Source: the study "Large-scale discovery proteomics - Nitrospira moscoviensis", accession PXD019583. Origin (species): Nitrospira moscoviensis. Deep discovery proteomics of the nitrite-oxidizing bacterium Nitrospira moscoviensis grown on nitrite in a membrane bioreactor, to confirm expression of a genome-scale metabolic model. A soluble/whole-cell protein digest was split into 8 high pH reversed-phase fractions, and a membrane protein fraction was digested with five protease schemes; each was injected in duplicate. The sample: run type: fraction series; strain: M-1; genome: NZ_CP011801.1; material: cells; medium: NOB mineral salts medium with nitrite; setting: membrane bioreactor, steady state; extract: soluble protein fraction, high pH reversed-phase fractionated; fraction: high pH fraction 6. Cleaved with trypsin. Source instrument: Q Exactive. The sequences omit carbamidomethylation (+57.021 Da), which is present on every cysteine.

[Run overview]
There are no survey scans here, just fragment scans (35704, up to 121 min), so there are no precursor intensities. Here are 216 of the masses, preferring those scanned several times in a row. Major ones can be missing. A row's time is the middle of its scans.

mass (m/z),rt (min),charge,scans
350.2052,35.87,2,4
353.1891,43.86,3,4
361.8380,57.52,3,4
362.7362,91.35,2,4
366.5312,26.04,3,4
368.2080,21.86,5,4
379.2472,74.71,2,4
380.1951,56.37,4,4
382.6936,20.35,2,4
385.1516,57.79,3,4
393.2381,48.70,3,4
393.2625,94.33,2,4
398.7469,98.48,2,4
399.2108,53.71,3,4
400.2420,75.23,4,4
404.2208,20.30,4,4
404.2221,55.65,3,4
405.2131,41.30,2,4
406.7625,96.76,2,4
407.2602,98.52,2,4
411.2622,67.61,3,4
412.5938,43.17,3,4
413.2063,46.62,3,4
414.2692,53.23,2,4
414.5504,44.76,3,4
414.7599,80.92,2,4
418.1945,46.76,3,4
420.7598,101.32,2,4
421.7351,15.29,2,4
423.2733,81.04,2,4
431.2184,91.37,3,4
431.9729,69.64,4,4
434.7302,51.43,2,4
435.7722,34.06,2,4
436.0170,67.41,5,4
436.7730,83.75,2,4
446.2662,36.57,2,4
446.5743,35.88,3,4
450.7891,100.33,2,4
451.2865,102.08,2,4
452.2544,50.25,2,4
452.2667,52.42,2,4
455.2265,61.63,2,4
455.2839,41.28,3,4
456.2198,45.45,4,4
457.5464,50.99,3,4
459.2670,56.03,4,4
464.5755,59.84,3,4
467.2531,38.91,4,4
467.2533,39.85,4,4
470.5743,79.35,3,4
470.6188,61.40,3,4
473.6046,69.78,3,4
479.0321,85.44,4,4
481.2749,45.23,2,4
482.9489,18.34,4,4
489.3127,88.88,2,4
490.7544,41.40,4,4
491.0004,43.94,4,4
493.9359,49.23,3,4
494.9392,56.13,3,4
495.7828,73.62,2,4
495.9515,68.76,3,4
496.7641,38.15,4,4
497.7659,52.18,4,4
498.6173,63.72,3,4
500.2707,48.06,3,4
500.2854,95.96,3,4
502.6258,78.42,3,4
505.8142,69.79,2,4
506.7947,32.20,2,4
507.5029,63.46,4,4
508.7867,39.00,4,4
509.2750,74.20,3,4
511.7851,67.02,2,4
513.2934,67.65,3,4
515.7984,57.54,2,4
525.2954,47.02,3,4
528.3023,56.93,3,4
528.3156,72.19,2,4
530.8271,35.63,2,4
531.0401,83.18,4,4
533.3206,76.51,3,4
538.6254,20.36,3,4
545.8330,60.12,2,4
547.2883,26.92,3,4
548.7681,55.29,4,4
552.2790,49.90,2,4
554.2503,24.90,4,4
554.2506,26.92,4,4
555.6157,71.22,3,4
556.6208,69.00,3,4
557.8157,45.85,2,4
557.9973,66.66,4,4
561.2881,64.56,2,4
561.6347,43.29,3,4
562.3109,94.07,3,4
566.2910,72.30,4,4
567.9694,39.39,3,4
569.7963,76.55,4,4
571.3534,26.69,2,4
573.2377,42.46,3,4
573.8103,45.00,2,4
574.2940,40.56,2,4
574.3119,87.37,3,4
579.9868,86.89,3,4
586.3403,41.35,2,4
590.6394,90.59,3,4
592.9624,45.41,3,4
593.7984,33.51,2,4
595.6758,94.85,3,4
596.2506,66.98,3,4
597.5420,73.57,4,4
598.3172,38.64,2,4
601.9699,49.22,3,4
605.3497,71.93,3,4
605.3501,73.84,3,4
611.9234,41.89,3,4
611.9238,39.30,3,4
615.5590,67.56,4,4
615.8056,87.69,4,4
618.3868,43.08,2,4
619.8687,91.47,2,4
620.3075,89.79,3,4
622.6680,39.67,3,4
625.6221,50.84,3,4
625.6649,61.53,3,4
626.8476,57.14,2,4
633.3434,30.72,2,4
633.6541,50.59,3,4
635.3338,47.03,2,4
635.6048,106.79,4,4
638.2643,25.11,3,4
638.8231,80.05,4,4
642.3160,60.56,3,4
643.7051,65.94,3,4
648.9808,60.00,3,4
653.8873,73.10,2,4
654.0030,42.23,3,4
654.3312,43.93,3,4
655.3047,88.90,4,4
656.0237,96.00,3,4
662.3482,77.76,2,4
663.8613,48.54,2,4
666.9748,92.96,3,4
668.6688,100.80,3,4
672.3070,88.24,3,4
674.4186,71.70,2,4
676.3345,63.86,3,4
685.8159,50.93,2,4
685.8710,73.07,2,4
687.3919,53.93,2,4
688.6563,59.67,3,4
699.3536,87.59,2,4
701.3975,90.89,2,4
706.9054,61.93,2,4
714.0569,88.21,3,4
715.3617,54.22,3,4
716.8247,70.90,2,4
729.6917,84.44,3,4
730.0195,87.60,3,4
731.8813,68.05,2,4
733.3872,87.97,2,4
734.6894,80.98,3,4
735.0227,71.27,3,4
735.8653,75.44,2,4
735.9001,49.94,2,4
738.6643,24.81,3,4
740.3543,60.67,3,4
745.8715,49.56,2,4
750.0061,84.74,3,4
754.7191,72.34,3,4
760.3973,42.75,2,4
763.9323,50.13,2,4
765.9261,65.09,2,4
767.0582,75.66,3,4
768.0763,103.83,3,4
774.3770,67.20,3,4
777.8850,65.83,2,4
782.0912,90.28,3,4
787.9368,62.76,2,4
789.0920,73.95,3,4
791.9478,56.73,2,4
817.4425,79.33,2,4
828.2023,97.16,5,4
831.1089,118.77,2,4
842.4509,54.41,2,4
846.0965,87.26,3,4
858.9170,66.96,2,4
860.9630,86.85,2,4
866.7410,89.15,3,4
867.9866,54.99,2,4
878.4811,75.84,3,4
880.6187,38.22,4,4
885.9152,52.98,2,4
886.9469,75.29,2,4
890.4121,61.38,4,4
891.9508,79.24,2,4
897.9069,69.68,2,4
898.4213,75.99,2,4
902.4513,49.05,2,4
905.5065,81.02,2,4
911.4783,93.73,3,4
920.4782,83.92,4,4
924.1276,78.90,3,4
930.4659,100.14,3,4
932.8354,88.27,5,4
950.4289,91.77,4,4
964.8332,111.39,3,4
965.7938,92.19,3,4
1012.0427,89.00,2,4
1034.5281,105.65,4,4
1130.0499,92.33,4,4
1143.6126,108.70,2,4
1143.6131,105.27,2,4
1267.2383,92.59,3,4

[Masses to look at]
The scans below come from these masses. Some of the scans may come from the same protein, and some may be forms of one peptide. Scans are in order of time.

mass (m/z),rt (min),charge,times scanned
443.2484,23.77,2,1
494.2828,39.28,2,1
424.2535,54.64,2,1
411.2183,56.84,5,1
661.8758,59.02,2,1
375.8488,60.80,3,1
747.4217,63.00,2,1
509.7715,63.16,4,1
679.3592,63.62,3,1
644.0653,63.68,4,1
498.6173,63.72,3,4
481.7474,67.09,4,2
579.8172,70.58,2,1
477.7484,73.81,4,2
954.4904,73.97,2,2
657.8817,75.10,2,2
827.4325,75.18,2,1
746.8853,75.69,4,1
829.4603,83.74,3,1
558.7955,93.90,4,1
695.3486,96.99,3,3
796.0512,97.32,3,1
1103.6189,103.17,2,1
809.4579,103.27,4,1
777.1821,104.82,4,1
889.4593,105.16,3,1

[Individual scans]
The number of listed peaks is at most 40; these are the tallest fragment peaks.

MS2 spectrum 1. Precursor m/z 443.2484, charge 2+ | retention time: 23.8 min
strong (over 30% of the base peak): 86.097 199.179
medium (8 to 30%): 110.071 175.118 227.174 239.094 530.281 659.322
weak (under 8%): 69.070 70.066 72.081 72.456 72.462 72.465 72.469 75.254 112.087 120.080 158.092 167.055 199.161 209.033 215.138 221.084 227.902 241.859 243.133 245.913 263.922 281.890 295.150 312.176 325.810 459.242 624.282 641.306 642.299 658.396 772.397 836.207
Shortlist:
1) IIEAFHR (confidence 99%)
From: Nucleotidyl transferase AbiEii/AbiGii toxin family protein (NITMOv2_3122, A0A0K2GEZ1)
Peak identities: 86.10 -> immonium L/I, 110.07 -> immonium H, 112.09 -> immonium R-NH3, 120.08 -> immonium F, 158.09 -> y1-NH3, 175.12 -> y1, 199.18 -> a2, 215.14 -> int(IE-CO), 227.17 -> b2, 243.13 -> int(IE), 295.15 -> y2-NH3, 312.18 -> y2, 459.24 -> y3, 530.28 -> y4, 641.31 -> y5-H2O, 642.30 -> y5-NH3, 659.32 -> y5, 772.40 -> y6

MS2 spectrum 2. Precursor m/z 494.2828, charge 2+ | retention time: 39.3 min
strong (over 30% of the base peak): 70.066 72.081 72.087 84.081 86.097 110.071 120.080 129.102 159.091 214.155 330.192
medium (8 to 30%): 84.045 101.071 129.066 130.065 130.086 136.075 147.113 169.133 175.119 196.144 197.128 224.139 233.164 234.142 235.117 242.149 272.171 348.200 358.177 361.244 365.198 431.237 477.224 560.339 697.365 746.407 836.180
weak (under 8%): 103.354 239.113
Shortlist:
1) QIWAQTIK (confidence 99%)
From: Lipoprotein (NITMOv2_4581, A0A0K2GJC6)
Peak identities: 84.05 -> immonium Q-NH3, 84.08 -> immonium K-NH3, 86.10 -> immonium L/I, 101.07 -> a1, 129.10 -> y1-H2O, 130.09 -> y1-NH3, 147.11 -> y1, 159.09 -> immonium W, 214.16 -> a2, 224.14 -> b2-H2O, 242.15 -> b2, 361.24 -> y3, 365.20 -> y6-NH3²⁺, 560.34 -> y5

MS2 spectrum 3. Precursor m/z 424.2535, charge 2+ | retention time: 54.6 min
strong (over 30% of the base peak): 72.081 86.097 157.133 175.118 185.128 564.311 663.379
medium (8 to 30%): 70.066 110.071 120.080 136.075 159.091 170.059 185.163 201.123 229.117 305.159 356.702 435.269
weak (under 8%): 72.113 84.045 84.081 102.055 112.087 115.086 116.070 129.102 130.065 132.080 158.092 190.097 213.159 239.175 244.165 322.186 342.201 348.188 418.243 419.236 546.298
Shortlist:
1) ALVEIFR (confidence 99%)
From: Nucleotidyl transferase AbiEii/AbiGii toxin family protein (NITMOv2_3122, A0A0K2GEZ1)
Peak identities: 72.08 -> immonium V, 84.05 -> immonium E-H2O, 86.10 -> immonium L/I, 102.06 -> immonium E, 112.09 -> immonium R-NH3, 120.08 -> immonium F, 157.13 -> a2, 158.09 -> y1-NH3, 175.12 -> y1, 185.13 -> b2, 185.16 -> int(LV-CO), 201.12 -> int(VE-CO), 213.16 -> int(LV), 229.12 -> int(VE), 305.16 -> y2-NH3, 322.19 -> y2, 342.20 -> int(LVE), 418.24 -> y3-NH3, 435.27 -> y3, 546.30 -> y4-H2O, 564.31 -> y4, 663.38 -> y5

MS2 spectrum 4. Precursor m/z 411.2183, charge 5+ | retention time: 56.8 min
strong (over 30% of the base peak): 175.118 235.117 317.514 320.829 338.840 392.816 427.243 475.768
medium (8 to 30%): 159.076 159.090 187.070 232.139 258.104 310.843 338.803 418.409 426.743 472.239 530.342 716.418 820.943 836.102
Shortlist:
1) ADAM(ox)LLDLKDPHWLNRK (confidence 90%)
From: HEAT repeat domain-containing protein (NITMOv2_4495, A0A0K2GJ17)
Peak identities: 159.08 -> a2, 159.09 -> immonium W, 187.07 -> b2, 258.10 -> b3, 317.51 -> y7³⁺, 427.24 -> y6²⁺, 472.24 -> int(DLKD), 475.77 -> y7²⁺, 530.34 -> y4, 716.42 -> y5

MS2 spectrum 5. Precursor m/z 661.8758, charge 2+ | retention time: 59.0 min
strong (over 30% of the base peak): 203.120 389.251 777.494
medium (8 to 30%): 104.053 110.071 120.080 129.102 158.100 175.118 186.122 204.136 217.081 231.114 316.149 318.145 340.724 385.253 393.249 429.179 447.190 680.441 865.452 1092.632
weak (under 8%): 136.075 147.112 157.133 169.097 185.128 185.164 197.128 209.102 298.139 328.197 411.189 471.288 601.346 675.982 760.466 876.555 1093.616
Shortlist:
1) MVSEVPPVVPLR (confidence 99%)
From: Nucleotidyl transferase AbiEii/AbiGii toxin family protein (NITMOv2_3122, A0A0K2GEZ1)
Peak identities: 104.05 -> immonium M, 175.12 -> y1, 197.13 -> int(VP), 203.12 -> a2, 217.08 -> int(SE), 231.11 -> b2, 298.14 -> int(VSE-H2O), 316.15 -> int(VSE), 318.15 -> b3, 340.72 -> y6²⁺, 385.25 -> y3, 389.25 -> y7²⁺, 393.25 -> int(VPPV), 429.18 -> b4-H2O, 447.19 -> b4, 680.44 -> y6, 760.47 -> y7-NH3, 777.49 -> y7, 876.56 -> y8, 1092.63 -> y10

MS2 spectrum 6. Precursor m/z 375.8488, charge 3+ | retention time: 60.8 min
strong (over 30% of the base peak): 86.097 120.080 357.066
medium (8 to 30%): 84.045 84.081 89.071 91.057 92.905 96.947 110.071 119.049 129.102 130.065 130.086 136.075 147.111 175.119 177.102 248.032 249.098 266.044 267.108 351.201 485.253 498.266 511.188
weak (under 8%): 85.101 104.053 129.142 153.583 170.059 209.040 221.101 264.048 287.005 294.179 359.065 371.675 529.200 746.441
Shortlist:
1) EHFDVFGFK (confidence 99%)
From: Nucleotidyl transferase AbiEii/AbiGii toxin family protein (NITMOv2_3122, A0A0K2GEZ1)
Peak identities: 84.05 -> immonium E-H2O, 84.08 -> immonium K-NH3, 110.07 -> immonium H, 120.08 -> immonium F, 129.10 -> y1-H2O, 130.09 -> y1-NH3, 147.11 -> y1, 249.10 -> b2-H2O, 267.11 -> b2, 294.18 -> y2, 351.20 -> y3, 498.27 -> y4, 511.19 -> b4-H2O, 529.20 -> b4

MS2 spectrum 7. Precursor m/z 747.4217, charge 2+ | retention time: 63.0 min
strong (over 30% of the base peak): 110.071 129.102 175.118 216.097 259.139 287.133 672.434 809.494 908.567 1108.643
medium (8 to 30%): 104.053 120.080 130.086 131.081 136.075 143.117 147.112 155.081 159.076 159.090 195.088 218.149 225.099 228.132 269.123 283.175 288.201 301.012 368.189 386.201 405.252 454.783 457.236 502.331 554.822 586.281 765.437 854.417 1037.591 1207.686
Shortlist:
1) KAEERAHILEGLK (confidence 90%)
From: DNA gyrase subunit A (gyrA, A0A0K2G694)
Peak identities: 110.07 -> immonium H, 129.10 -> y1-H2O, 130.09 -> y1-NH3, 147.11 -> y1, 405.25 -> y7²⁺, 672.43 -> y6, 809.49 -> y7

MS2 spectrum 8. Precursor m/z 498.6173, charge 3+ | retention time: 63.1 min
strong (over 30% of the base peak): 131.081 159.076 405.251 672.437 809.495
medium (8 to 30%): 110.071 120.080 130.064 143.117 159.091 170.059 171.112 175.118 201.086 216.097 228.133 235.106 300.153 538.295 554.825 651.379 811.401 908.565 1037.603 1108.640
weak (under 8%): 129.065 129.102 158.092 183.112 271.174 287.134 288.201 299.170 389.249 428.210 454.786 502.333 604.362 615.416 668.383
Same neutral mass as scan 7, at another charge and at about the same time. The peaks in common include scan 7's y6, y7 and y7²⁺.
Shortlist:
1) KAEERAHILEGLK (confidence 60%)
From: DNA gyrase subunit A (gyrA, A0A0K2G694), if the peptide is right
Peak identities: 110.07 -> immonium H, 129.10 -> y1-H2O, 183.11 -> b2-NH3, 271.17 -> y5-H2O²⁺, 300.15 -> int(LEG), 405.25 -> y7²⁺, 672.44 -> y6, 809.50 -> y7

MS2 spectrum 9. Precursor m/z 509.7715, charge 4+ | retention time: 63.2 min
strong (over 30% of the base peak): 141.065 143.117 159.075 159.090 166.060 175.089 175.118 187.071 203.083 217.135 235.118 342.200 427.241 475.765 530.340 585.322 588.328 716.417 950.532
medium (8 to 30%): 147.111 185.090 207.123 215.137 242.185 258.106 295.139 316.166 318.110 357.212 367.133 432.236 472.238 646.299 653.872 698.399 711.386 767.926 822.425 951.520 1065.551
Against scan 4, this peptide measures about 16.00 Da lighter. The peaks in common include scan 4's b2, b3, y4, y5, y6²⁺ and y7²⁺.
Shortlist:
1) ADAMLLDLKDPHWLNRK (confidence 99%)
From: HEAT repeat domain-containing protein (NITMOv2_4495, A0A0K2GJ17)
Peak identities: 147.11 -> y1, 159.08 -> a2, 159.09 -> immonium W, 175.09 -> int(AM-CO), 187.07 -> b2, 203.08 -> int(AM), 207.12 -> int(PH-CO), 235.12 -> int(PH), 242.19 -> int(LK), 258.11 -> b3, 316.17 -> int(AML), 318.11 -> int(DAM), 342.20 -> int(LLD), 357.21 -> int(DLK), 427.24 -> y6²⁺, 472.24 -> int(DLKD), 475.77 -> y7²⁺, 530.34 -> y4, 588.33 -> y9-H2O²⁺, 653.87 -> y10²⁺, 711.39 -> y11²⁺, 716.42 -> y5, 767.93 -> y12²⁺, 950.53 -> y7, 1065.55 -> y8

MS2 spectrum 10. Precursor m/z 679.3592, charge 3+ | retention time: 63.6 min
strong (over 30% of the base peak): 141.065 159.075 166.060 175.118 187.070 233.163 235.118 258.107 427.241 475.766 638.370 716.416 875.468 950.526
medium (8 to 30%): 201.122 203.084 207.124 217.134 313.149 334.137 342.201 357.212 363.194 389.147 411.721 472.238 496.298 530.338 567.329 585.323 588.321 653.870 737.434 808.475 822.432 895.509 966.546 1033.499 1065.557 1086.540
The same neutral mass as scan 9, in a different charge state and at about the same time. The peaks in common include that scan's b3, y4, y5, y6²⁺, y7, y7²⁺, y8 and y10²⁺.
Shortlist:
1) ADAMLLDLKDPHWLNRK (confidence 99%)
From: HEAT repeat domain-containing protein (NITMOv2_4495, A0A0K2GJ17)
Peak identities: 159.08 -> a2, 187.07 -> b2, 203.08 -> int(AM), 207.12 -> int(PH-CO), 235.12 -> int(PH), 258.11 -> b3, 342.20 -> int(LLD), 357.21 -> int(DLK), 389.15 -> b4, 427.24 -> y6²⁺, 472.24 -> int(DLKD), 475.77 -> y7²⁺, 530.34 -> y4, 588.32 -> y9-H2O²⁺, 653.87 -> y10²⁺, 716.42 -> y5, 950.53 -> y7, 1065.56 -> y8, 1086.54 -> b10

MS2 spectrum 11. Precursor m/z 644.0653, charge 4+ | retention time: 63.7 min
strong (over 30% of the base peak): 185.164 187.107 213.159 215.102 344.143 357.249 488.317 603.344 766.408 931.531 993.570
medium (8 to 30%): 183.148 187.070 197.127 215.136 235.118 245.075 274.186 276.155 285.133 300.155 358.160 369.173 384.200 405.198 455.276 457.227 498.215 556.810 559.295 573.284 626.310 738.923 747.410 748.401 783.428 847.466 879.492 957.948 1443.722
Shortlist:
1) IVGEIM(ox)GNYHPHGDSAIYDTLVR (confidence 90%)
From: DNA gyrase subunit A (gyrA, A0A0K2G694)
Peak identities: 185.16 -> a2, 213.16 -> b2, 274.19 -> y2, 300.16 -> int(GEI), 488.32 -> y4, 603.34 -> y5, 748.40 -> y6-H2O, 766.41 -> y6, 879.49 -> y7, 957.95 -> y17²⁺, 1443.72 -> y13
Probably mixed in: VDEIVVFHPLGTEHLVK/3 at m/z 644.69, with 215.10 -> b2, 344.14 -> b3, 457.23 -> b4, 783.43 -> y7, 993.57 -> y9

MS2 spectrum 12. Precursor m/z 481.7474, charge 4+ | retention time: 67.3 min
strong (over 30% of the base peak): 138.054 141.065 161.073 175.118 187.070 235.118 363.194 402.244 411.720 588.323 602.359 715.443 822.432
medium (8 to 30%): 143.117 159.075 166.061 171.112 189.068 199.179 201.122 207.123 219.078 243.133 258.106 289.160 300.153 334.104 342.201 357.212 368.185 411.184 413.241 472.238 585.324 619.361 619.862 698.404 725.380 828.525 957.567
Relative to scan 4, the neutral mass is about 128.09 Da lighter. Shared peaks include that scan's b2 and b3. Moved by the same mass, divided by the ion's charge: scan 4's y4 to 402.24 (y3 here), y5 to 588.32 (y4 here), y6²⁺ to 363.19 (y5²⁺ here), y7²⁺ to 411.72 (y6²⁺ here).
Shortlist:
1) ADAM(ox)LLDLKDPHWLNR (confidence 99%)
From: HEAT repeat domain-containing protein (NITMOv2_4495, A0A0K2GJ17)
Peak identities: 159.08 -> a2, 175.12 -> y1, 187.07 -> b2, 207.12 -> int(PH-CO), 219.08 -> int(AM(ox)), 235.12 -> int(PH), 258.11 -> b3, 289.16 -> y2, 334.10 -> int(DAM(ox)), 342.20 -> int(LLD), 357.21 -> int(DLK), 363.19 -> y5²⁺, 402.24 -> y3, 411.72 -> y6²⁺, 472.24 -> int(DLKD), 588.32 -> y4, 725.38 -> y5, 822.43 -> y6

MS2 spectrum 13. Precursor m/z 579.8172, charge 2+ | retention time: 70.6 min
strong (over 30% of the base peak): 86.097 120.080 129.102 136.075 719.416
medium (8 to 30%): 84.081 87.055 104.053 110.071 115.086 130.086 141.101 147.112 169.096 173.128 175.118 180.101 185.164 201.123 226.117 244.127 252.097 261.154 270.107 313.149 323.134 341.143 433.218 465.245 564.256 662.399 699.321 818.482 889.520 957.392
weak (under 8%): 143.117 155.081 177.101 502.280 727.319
Shortlist:
1) N(deam)GPAVGFLQVR (confidence 98%)
From: DNA gyrase subunit A (gyrA, A0A0K2G694)
Peak identities: 86.10 -> immonium L/I, 120.08 -> immonium F, 141.10 -> int(PA-CO), 155.08 -> int(GP), 169.10 -> int(PA), 175.12 -> y1, 226.12 -> int(GPA), 252.10 -> b3-H2O, 270.11 -> b3, 313.15 -> a4, 323.13 -> b4-H2O, 341.14 -> b4, 662.40 -> y5, 719.42 -> y6, 818.48 -> y7, 889.52 -> y8

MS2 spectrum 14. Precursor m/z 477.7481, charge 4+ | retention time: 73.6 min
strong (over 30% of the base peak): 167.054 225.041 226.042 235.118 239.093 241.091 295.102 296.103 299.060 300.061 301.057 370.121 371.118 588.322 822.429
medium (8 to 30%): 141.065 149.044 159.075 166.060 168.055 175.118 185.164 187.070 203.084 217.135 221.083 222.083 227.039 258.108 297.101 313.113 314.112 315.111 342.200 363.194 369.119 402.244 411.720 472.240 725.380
Relative to scan 12, this peptide measures about 16.00 Da lighter. The peaks in common include scan 12's b3, y1, y3, y4, y5, y5²⁺, y6 and y6²⁺.
Shortlist:
1) ADAMLLDLKDPHWLNR (confidence 90%)
From: HEAT repeat domain-containing protein (NITMOv2_4495, A0A0K2GJ17)
Peak identities: 159.08 -> a2, 175.12 -> y1, 187.07 -> b2, 258.11 -> b3, 363.19 -> y5²⁺, 402.24 -> y3, 411.72 -> y6²⁺, 588.32 -> y4, 725.38 -> y5, 822.43 -> y6

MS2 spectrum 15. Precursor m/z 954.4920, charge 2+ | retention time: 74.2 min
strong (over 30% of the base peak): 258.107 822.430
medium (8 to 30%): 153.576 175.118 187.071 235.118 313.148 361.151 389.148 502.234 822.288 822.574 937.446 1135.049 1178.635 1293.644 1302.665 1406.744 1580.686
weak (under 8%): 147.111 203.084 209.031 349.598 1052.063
The same neutral mass as scan 14, in a different charge state. The peaks in common include that scan's b2, b3, y1 and y6.
Shortlist:
1) ADAMLLDLKDPHWLNR (confidence 99%)
From: HEAT repeat domain-containing protein (NITMOv2_4495, A0A0K2GJ17)
Peak identities: 175.12 -> y1, 187.07 -> b2, 203.08 -> int(AM), 235.12 -> int(PH), 258.11 -> b3, 361.15 -> a4, 389.15 -> b4, 502.23 -> b5, 822.43 -> y6, 1178.64 -> y9, 1406.74 -> y11

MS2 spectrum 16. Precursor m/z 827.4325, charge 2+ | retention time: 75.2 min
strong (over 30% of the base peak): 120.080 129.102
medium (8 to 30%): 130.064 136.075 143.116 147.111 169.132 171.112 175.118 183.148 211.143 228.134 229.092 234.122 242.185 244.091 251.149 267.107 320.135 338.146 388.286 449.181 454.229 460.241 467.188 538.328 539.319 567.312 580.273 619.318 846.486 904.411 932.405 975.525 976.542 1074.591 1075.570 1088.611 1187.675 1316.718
Shortlist:
1) EAHELVETVQMVLR (confidence 90%)
From: Putative Fimbriae Z protein (NITMOv2_3919, A0A0K2GHG9)
Peak identities: 175.12 -> y1, 320.14 -> b3-H2O, 338.15 -> b3, 449.18 -> b4-H2O, 467.19 -> b4, 580.27 -> b5, 846.49 -> y7, 975.53 -> y8, 1074.59 -> y9, 1187.68 -> y10, 1316.72 -> y11

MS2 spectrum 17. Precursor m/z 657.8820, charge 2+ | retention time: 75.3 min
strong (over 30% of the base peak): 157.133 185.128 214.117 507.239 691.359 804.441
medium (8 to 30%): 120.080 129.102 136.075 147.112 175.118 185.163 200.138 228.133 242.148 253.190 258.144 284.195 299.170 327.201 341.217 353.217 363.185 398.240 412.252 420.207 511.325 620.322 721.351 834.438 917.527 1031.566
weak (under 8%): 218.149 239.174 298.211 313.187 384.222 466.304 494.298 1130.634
Shortlist:
1) ALVNLLALSGSEK (confidence 99%)
From: DNA gyrase subunit A (gyrA, A0A0K2G694)
Peak identities: 129.10 -> y1-H2O, 147.11 -> y1, 157.13 -> a2, 185.13 -> b2, 200.14 -> int(NL-CO), 214.12 -> int(VN), 228.13 -> int(NL), 258.14 -> y2-H2O, 284.20 -> b3, 298.21 -> int(LLA), 327.20 -> int(LVN), 341.22 -> int(NLL), 363.19 -> y3, 398.24 -> b4, 412.25 -> int(NLLA), 420.21 -> y4, 494.30 -> b5-NH3, 507.24 -> y5, 511.33 -> b5, 620.32 -> y6, 691.36 -> y7, 804.44 -> y8, 917.53 -> y9, 1031.57 -> y10, 1130.63 -> y11

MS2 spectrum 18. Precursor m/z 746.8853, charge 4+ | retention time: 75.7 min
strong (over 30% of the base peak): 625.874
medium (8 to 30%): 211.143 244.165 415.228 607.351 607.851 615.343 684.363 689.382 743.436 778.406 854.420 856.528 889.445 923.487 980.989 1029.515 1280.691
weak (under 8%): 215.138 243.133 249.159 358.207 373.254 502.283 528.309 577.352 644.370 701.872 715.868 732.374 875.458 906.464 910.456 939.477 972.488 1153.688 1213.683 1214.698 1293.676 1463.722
Shortlist:
1) EAVRLDPELAQAHYNLGTVQYSLGNPK selected as M+1 (confidence 99%)
From: Uncharacterized protein (NITMOv2_0793, A0A0K2G8E1)
Peak identities: 244.17 -> y2, 358.21 -> y3, 415.23 -> y4, 528.31 -> y5, 615.34 -> y6, 684.36 -> b6, 715.87 -> b13²⁺, 778.41 -> y7, 854.42 -> b15²⁺, 889.45 -> y8-NH3, 906.46 -> y8, 910.46 -> b8, 939.48 -> b17²⁺, 972.49 -> y18-NH3²⁺, 980.99 -> y18²⁺, 1293.68 -> b12

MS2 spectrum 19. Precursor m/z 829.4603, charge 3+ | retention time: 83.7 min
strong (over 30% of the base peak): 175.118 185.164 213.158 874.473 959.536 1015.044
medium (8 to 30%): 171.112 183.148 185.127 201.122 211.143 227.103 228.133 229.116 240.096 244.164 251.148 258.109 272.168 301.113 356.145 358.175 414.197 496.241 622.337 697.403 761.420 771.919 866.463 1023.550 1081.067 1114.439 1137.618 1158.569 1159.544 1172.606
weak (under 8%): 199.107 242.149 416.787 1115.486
Shortlist:
1) LVLDQGLPEETLLNVNVPNRPR (confidence 90%)
From: 5'-nucleotidase SurE (surE, A0A0K2GIR4)
Peak identities: 171.11 -> int(GL), 175.12 -> y1, 183.15 -> int(LP-CO), 185.16 -> a2, 199.11 -> int(PE-CO), 201.12 -> int(LD-CO), 211.14 -> int(LP), 213.16 -> b2, 227.10 -> int(PE), 228.13 -> int(LN), 229.12 -> int(LD), 272.17 -> y2, 301.11 -> int(DQG), 356.15 -> int(PEE), 414.20 -> int(LDQG), 622.34 -> y5-NH3, 761.42 -> y13²⁺, 874.47 -> y15²⁺, 959.54 -> y17²⁺, 1015.04 -> y18-NH3²⁺, 1023.55 -> y18²⁺, 1081.07 -> y19²⁺, 1137.62 -> y20²⁺

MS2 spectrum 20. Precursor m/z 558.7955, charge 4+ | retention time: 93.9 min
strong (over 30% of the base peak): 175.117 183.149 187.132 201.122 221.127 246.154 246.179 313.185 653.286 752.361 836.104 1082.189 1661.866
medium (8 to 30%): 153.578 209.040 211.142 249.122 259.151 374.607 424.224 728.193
Shortlist:
1) TFNEDLRPLLAPIVEYDAR (confidence 90%)
From: Nucleotidyl transferase AbiEii/AbiGii toxin family protein (NITMOv2_3122, A0A0K2GEZ1)
Peak identities: 175.12 -> y1, 183.15 -> int(PL-CO), 211.14 -> int(PL), 221.13 -> a2, 246.15 -> y2, 249.12 -> b2, 424.22 -> y7-H2O²⁺, 653.29 -> y5, 752.36 -> y6

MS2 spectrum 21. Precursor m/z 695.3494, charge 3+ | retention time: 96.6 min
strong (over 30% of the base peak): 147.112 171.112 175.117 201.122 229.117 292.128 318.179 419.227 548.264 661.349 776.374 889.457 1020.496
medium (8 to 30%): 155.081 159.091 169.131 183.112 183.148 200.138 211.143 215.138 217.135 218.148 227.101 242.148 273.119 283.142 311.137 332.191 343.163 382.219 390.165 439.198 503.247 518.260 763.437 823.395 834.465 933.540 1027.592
Shortlist:
1) AVFYQVDLQMIDLESNAK (confidence 99%)
From: Penicillin-binding protein activator LpoB (NITMOv2_3177, A0A0K2GF46)
Peak identities: 147.11 -> y1, 171.11 -> b2, 200.14 -> y2-H2O, 201.12 -> y2-NH3, 218.15 -> y2, 229.12 -> int(DL), 242.15 -> int(LQ), 273.12 -> int(SNA), 283.14 -> int(FY-CO), 292.13 -> int(YQ), 311.14 -> int(FY), 318.18 -> b3, 332.19 -> y3, 419.23 -> y4, 548.26 -> y5, 661.35 -> y6, 776.37 -> y7, 823.40 -> b7, 889.46 -> y8, 1020.50 -> y9

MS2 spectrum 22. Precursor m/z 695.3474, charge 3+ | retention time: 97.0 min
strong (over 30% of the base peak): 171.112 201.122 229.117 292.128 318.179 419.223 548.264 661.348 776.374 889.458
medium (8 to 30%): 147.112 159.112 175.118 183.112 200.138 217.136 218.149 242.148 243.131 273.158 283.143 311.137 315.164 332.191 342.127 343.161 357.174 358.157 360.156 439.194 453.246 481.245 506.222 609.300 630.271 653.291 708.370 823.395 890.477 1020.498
Same precursor as scan 21 and at about the same time. The peaks in common include that scan's y2, y3, y4, y5, y6, y7, y8 and y9.
Shortlist:
1) AVFYQVDLQMIDLESNAK (confidence 99%)
From: Penicillin-binding protein activator LpoB (NITMOv2_3177, A0A0K2GF46)
Peak identities: 147.11 -> y1, 171.11 -> b2, 200.14 -> y2-H2O, 201.12 -> y2-NH3, 218.15 -> y2, 229.12 -> int(DL), 242.15 -> int(LQ), 243.13 -> int(LE), 283.14 -> int(FY-CO), 292.13 -> int(YQ), 311.14 -> int(FY), 315.16 -> y3-NH3, 318.18 -> b3, 332.19 -> y3, 343.16 -> int(QVD), 357.17 -> int(DLQ), 358.16 -> int(DLE), 360.16 -> int(MID), 419.22 -> y4, 439.19 -> int(FYQ), 453.25 -> a4, 481.25 -> b4, 506.22 -> int(YQVD), 548.26 -> y5, 609.30 -> b5, 661.35 -> y6, 708.37 -> b6, 776.37 -> y7, 823.40 -> b7, 889.46 -> y8, 1020.50 -> y9

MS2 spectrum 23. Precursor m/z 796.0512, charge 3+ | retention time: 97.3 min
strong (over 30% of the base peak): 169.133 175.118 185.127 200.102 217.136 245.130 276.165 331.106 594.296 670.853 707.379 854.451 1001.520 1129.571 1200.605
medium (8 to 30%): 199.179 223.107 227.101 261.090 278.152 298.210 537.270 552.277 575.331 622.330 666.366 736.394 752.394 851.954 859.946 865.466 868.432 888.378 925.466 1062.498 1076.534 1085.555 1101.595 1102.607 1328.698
Shortlist:
1) LMEEAAEGGVAQAQFFIGQAYR (confidence 99%)
From: Uncharacterized protein (NITMOv2_0793, A0A0K2G8E1)
Peak identities: 175.12 -> y1, 200.10 -> int(AQ), 217.14 -> a2, 245.13 -> b2, 261.09 -> int(ME), 537.27 -> y4, 594.30 -> y5, 707.38 -> y6, 854.45 -> y7, 888.38 -> b9, 1001.52 -> y8, 1062.50 -> y20-H2O²⁺, 1129.57 -> y9, 1200.61 -> y10

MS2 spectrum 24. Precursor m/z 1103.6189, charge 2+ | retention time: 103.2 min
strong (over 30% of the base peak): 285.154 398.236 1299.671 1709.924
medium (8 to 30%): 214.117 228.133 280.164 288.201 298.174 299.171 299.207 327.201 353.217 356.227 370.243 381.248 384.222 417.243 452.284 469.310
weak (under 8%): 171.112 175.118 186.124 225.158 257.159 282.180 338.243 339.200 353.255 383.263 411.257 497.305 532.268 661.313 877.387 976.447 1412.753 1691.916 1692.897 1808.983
Shortlist:
1) LGGVAVPSLIPLLVSEEDEIR (confidence 99%)
From: HEAT repeat domain-containing protein (NITMOv2_4495, A0A0K2GJ17)
Peak identities: 171.11 -> b2, 175.12 -> y1, 214.12 -> int(GGV), 228.13 -> b3, 280.16 -> int(PSL-H2O), 285.15 -> int(GGVA), 288.20 -> y2, 298.17 -> int(PSL), 299.21 -> a4, 327.20 -> b4, 370.24 -> a5, 398.24 -> b5, 411.26 -> int(PSLI), 417.24 -> y3, 469.31 -> a6, 497.31 -> b6, 532.27 -> y4, 661.31 -> y5, 877.39 -> y7, 976.45 -> y8, 1299.67 -> y11, 1412.75 -> y12, 1691.92 -> y15-H2O, 1692.90 -> y15-NH3, 1709.92 -> y15, 1808.98 -> y16

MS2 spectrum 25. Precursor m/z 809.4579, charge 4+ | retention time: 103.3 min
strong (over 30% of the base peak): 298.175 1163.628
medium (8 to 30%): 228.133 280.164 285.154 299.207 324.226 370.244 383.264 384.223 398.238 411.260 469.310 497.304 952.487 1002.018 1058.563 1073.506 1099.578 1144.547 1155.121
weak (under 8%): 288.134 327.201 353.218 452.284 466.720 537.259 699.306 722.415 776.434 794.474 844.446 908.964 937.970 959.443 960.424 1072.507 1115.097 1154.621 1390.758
Shortlist:
1) LGGVAVPSLIPLLVSEEDEIRQSATEIIRK selected as M+2 (confidence 90%)
From: HEAT repeat domain-containing protein (NITMOv2_4495, A0A0K2GJ17)
Peak identities: 228.13 -> b3, 280.16 -> int(PSL-H2O), 285.15 -> int(GGVA), 298.18 -> int(PSL), 299.21 -> a4, 324.23 -> int(LIP), 327.20 -> b4, 370.24 -> a5, 398.24 -> b5, 411.26 -> int(PSLI), 469.31 -> a6, 497.30 -> b6, 722.42 -> y12²⁺, 794.47 -> b9, 844.45 -> y14²⁺, 908.96 -> y15²⁺, 952.49 -> y16²⁺, 1002.02 -> y17²⁺, 1058.56 -> y18²⁺, 1115.10 -> y19²⁺, 1154.62 -> y20-H2O²⁺, 1155.12 -> y20-NH3²⁺, 1163.63 -> y20²⁺

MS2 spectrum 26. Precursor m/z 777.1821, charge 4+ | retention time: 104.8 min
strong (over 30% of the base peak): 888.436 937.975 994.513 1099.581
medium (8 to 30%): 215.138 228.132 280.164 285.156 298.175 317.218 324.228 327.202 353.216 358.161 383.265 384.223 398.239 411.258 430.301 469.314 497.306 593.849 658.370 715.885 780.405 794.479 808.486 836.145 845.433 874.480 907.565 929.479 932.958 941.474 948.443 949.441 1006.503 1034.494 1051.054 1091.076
Shortlist:
1) LGGVAVPSLIPLLVSEEDEIRQSATEIIR selected as M+1 (confidence 99%)
From: HEAT repeat domain-containing protein (NITMOv2_4495, A0A0K2GJ17)
Peak identities: 228.13 -> b3, 280.16 -> int(PSL-H2O), 285.16 -> int(GGVA), 298.18 -> int(PSL), 324.23 -> int(LIP), 327.20 -> b4, 358.16 -> int(DEI), 398.24 -> b5, 411.26 -> int(PSLI), 469.31 -> a6, 497.31 -> b6, 593.85 -> y10²⁺, 658.37 -> y11²⁺, 715.89 -> y12²⁺, 780.41 -> y13²⁺, 794.48 -> b9, 888.44 -> y15²⁺, 907.57 -> b10, 929.48 -> y16-NH3²⁺, 937.98 -> y16²⁺, 994.51 -> y17²⁺, 1051.05 -> y18²⁺, 1091.08 -> y19-NH3²⁺, 1099.58 -> y19²⁺

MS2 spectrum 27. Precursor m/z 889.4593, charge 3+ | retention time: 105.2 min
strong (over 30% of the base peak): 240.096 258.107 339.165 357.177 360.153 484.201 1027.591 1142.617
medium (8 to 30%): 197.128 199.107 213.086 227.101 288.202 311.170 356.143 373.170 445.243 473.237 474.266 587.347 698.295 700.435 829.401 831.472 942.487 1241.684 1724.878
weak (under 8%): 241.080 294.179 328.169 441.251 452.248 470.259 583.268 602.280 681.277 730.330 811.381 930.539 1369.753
Shortlist:
1) EQVLPDFLPEEQVDPVMLLGELR (confidence 99%)
From: Uncharacterized protein (NITMOv2_0793, A0A0K2G8E1)
Peak identities: 197.13 -> int(PV), 199.11 -> int(PE-CO), 213.09 -> int(PD), 227.10 -> int(PE), 240.10 -> b2-H2O, 241.08 -> b2-NH3, 258.11 -> b2, 288.20 -> y2, 294.18 -> y5²⁺, 328.17 -> int(PVM), 339.17 -> b3-H2O, 356.14 -> int(PEE), 357.18 -> b3, 360.15 -> int(PDF), 441.25 -> int(PVML), 452.25 -> b4-H2O, 470.26 -> b4, 473.24 -> int(LPDF), 474.27 -> y4, 484.20 -> int(PEEQ), 583.27 -> int(PEEQV), 587.35 -> y5, 698.30 -> int(PEEQVD), 700.44 -> y6, 829.40 -> b7, 831.47 -> y7, 930.54 -> y8, 942.49 -> b8, 1027.59 -> y9, 1142.62 -> y10, 1241.68 -> y11, 1369.75 -> y12, 1724.88 -> y15

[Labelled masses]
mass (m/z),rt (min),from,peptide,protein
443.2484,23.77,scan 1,IIEAFHR,Nucleotidyl transferase AbiEii/AbiGii toxin family protein (A0A0K2GEZ1)
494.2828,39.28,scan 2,QIWAQTIK,Lipoprotein (A0A0K2GJC6)
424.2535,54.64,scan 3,ALVEIFR,Nucleotidyl transferase AbiEii/AbiGii toxin family protein (A0A0K2GEZ1)
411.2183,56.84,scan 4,ADAM(ox)LLDLKDPHWLNRK,HEAT repeat domain-containing protein (A0A0K2GJ17)
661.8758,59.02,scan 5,MVSEVPPVVPLR,Nucleotidyl transferase AbiEii/AbiGii toxin family protein (A0A0K2GEZ1)
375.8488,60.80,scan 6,EHFDVFGFK,Nucleotidyl transferase AbiEii/AbiGii toxin family protein (A0A0K2GEZ1)
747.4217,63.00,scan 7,KAEERAHILEGLK,gyrA
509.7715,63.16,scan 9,ADAMLLDLKDPHWLNRK,HEAT repeat domain-containing protein (A0A0K2GJ17)
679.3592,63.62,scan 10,ADAMLLDLKDPHWLNRK,HEAT repeat domain-containing protein (A0A0K2GJ17)
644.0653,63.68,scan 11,IVGEIM(ox)GNYHPHGDSAIYDTLVR,gyrA
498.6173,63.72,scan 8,KAEERAHILEGLK (uncertain),"gyrA, if the peptide is right"
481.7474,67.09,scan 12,ADAM(ox)LLDLKDPHWLNR,HEAT repeat domain-containing protein (A0A0K2GJ17)
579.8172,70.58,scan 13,N(deam)GPAVGFLQVR,gyrA
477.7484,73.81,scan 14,ADAMLLDLKDPHWLNR,HEAT repeat domain-containing protein (A0A0K2GJ17)
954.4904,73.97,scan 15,ADAMLLDLKDPHWLNR,HEAT repeat domain-containing protein (A0A0K2GJ17)
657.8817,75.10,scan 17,ALVNLLALSGSEK,gyrA
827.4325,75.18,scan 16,EAHELVETVQMVLR,Putative Fimbriae Z protein (A0A0K2GHG9)
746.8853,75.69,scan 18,EAVRLDPELAQAHYNLGTVQYSLGNPK selected as M+1,Uncharacterized protein (A0A0K2G8E1)
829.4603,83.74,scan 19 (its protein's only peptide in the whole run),LVLDQGLPEETLLNVNVPNRPR,surE (rests on one peptide)
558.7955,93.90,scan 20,TFNEDLRPLLAPIVEYDAR,Nucleotidyl transferase AbiEii/AbiGii toxin family protein (A0A0K2GEZ1)
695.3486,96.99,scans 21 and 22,AVFYQVDLQMIDLESNAK,Penicillin-binding protein activator LpoB (A0A0K2GF46)
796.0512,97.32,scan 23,LMEEAAEGGVAQAQFFIGQAYR,Uncharacterized protein (A0A0K2G8E1)
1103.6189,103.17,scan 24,LGGVAVPSLIPLLVSEEDEIR,HEAT repeat domain-containing protein (A0A0K2GJ17)
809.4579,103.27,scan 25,LGGVAVPSLIPLLVSEEDEIRQSATEIIRK selected as M+2,HEAT repeat domain-containing protein (A0A0K2GJ17)
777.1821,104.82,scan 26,LGGVAVPSLIPLLVSEEDEIRQSATEIIR selected as M+1,HEAT repeat domain-containing protein (A0A0K2GJ17)
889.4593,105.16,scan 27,EQVLPDFLPEEQVDPVMLLGELR,Uncharacterized protein (A0A0K2G8E1)

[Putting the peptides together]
- Scans 1, 3, 5, 6 and 20: 5 peptides of Nucleotidyl transferase AbiEii/AbiGii toxin family protein (NITMOv2_3122, A0A0K2GEZ1). These scans cover residues 31-37, 111-122, 131-139, 198-204 and 230-248 of its 262 residues.
- Scans 4, 9, 10, 12, 14, 15, 24, 25 and 26: 5 peptides of HEAT repeat domain-containing protein (NITMOv2_4495, A0A0K2GJ17). These scans cover residues 101-117 and 157-186 of its 235 residues.
- Scans 7, 11, 13 and 17: 4 peptides of DNA gyrase subunit A (gyrA, A0A0K2G694). These scans cover residues 68-90, 372-384, 584-596 and 748-758 of its 824 residues. Scan 8 may belong here too.
- Scans 18, 23 and 27: 3 peptides of Uncharacterized protein (NITMOv2_0793, A0A0K2G8E1). These scans cover residues 50-72, 141-167 and 206-227 of its 414 residues.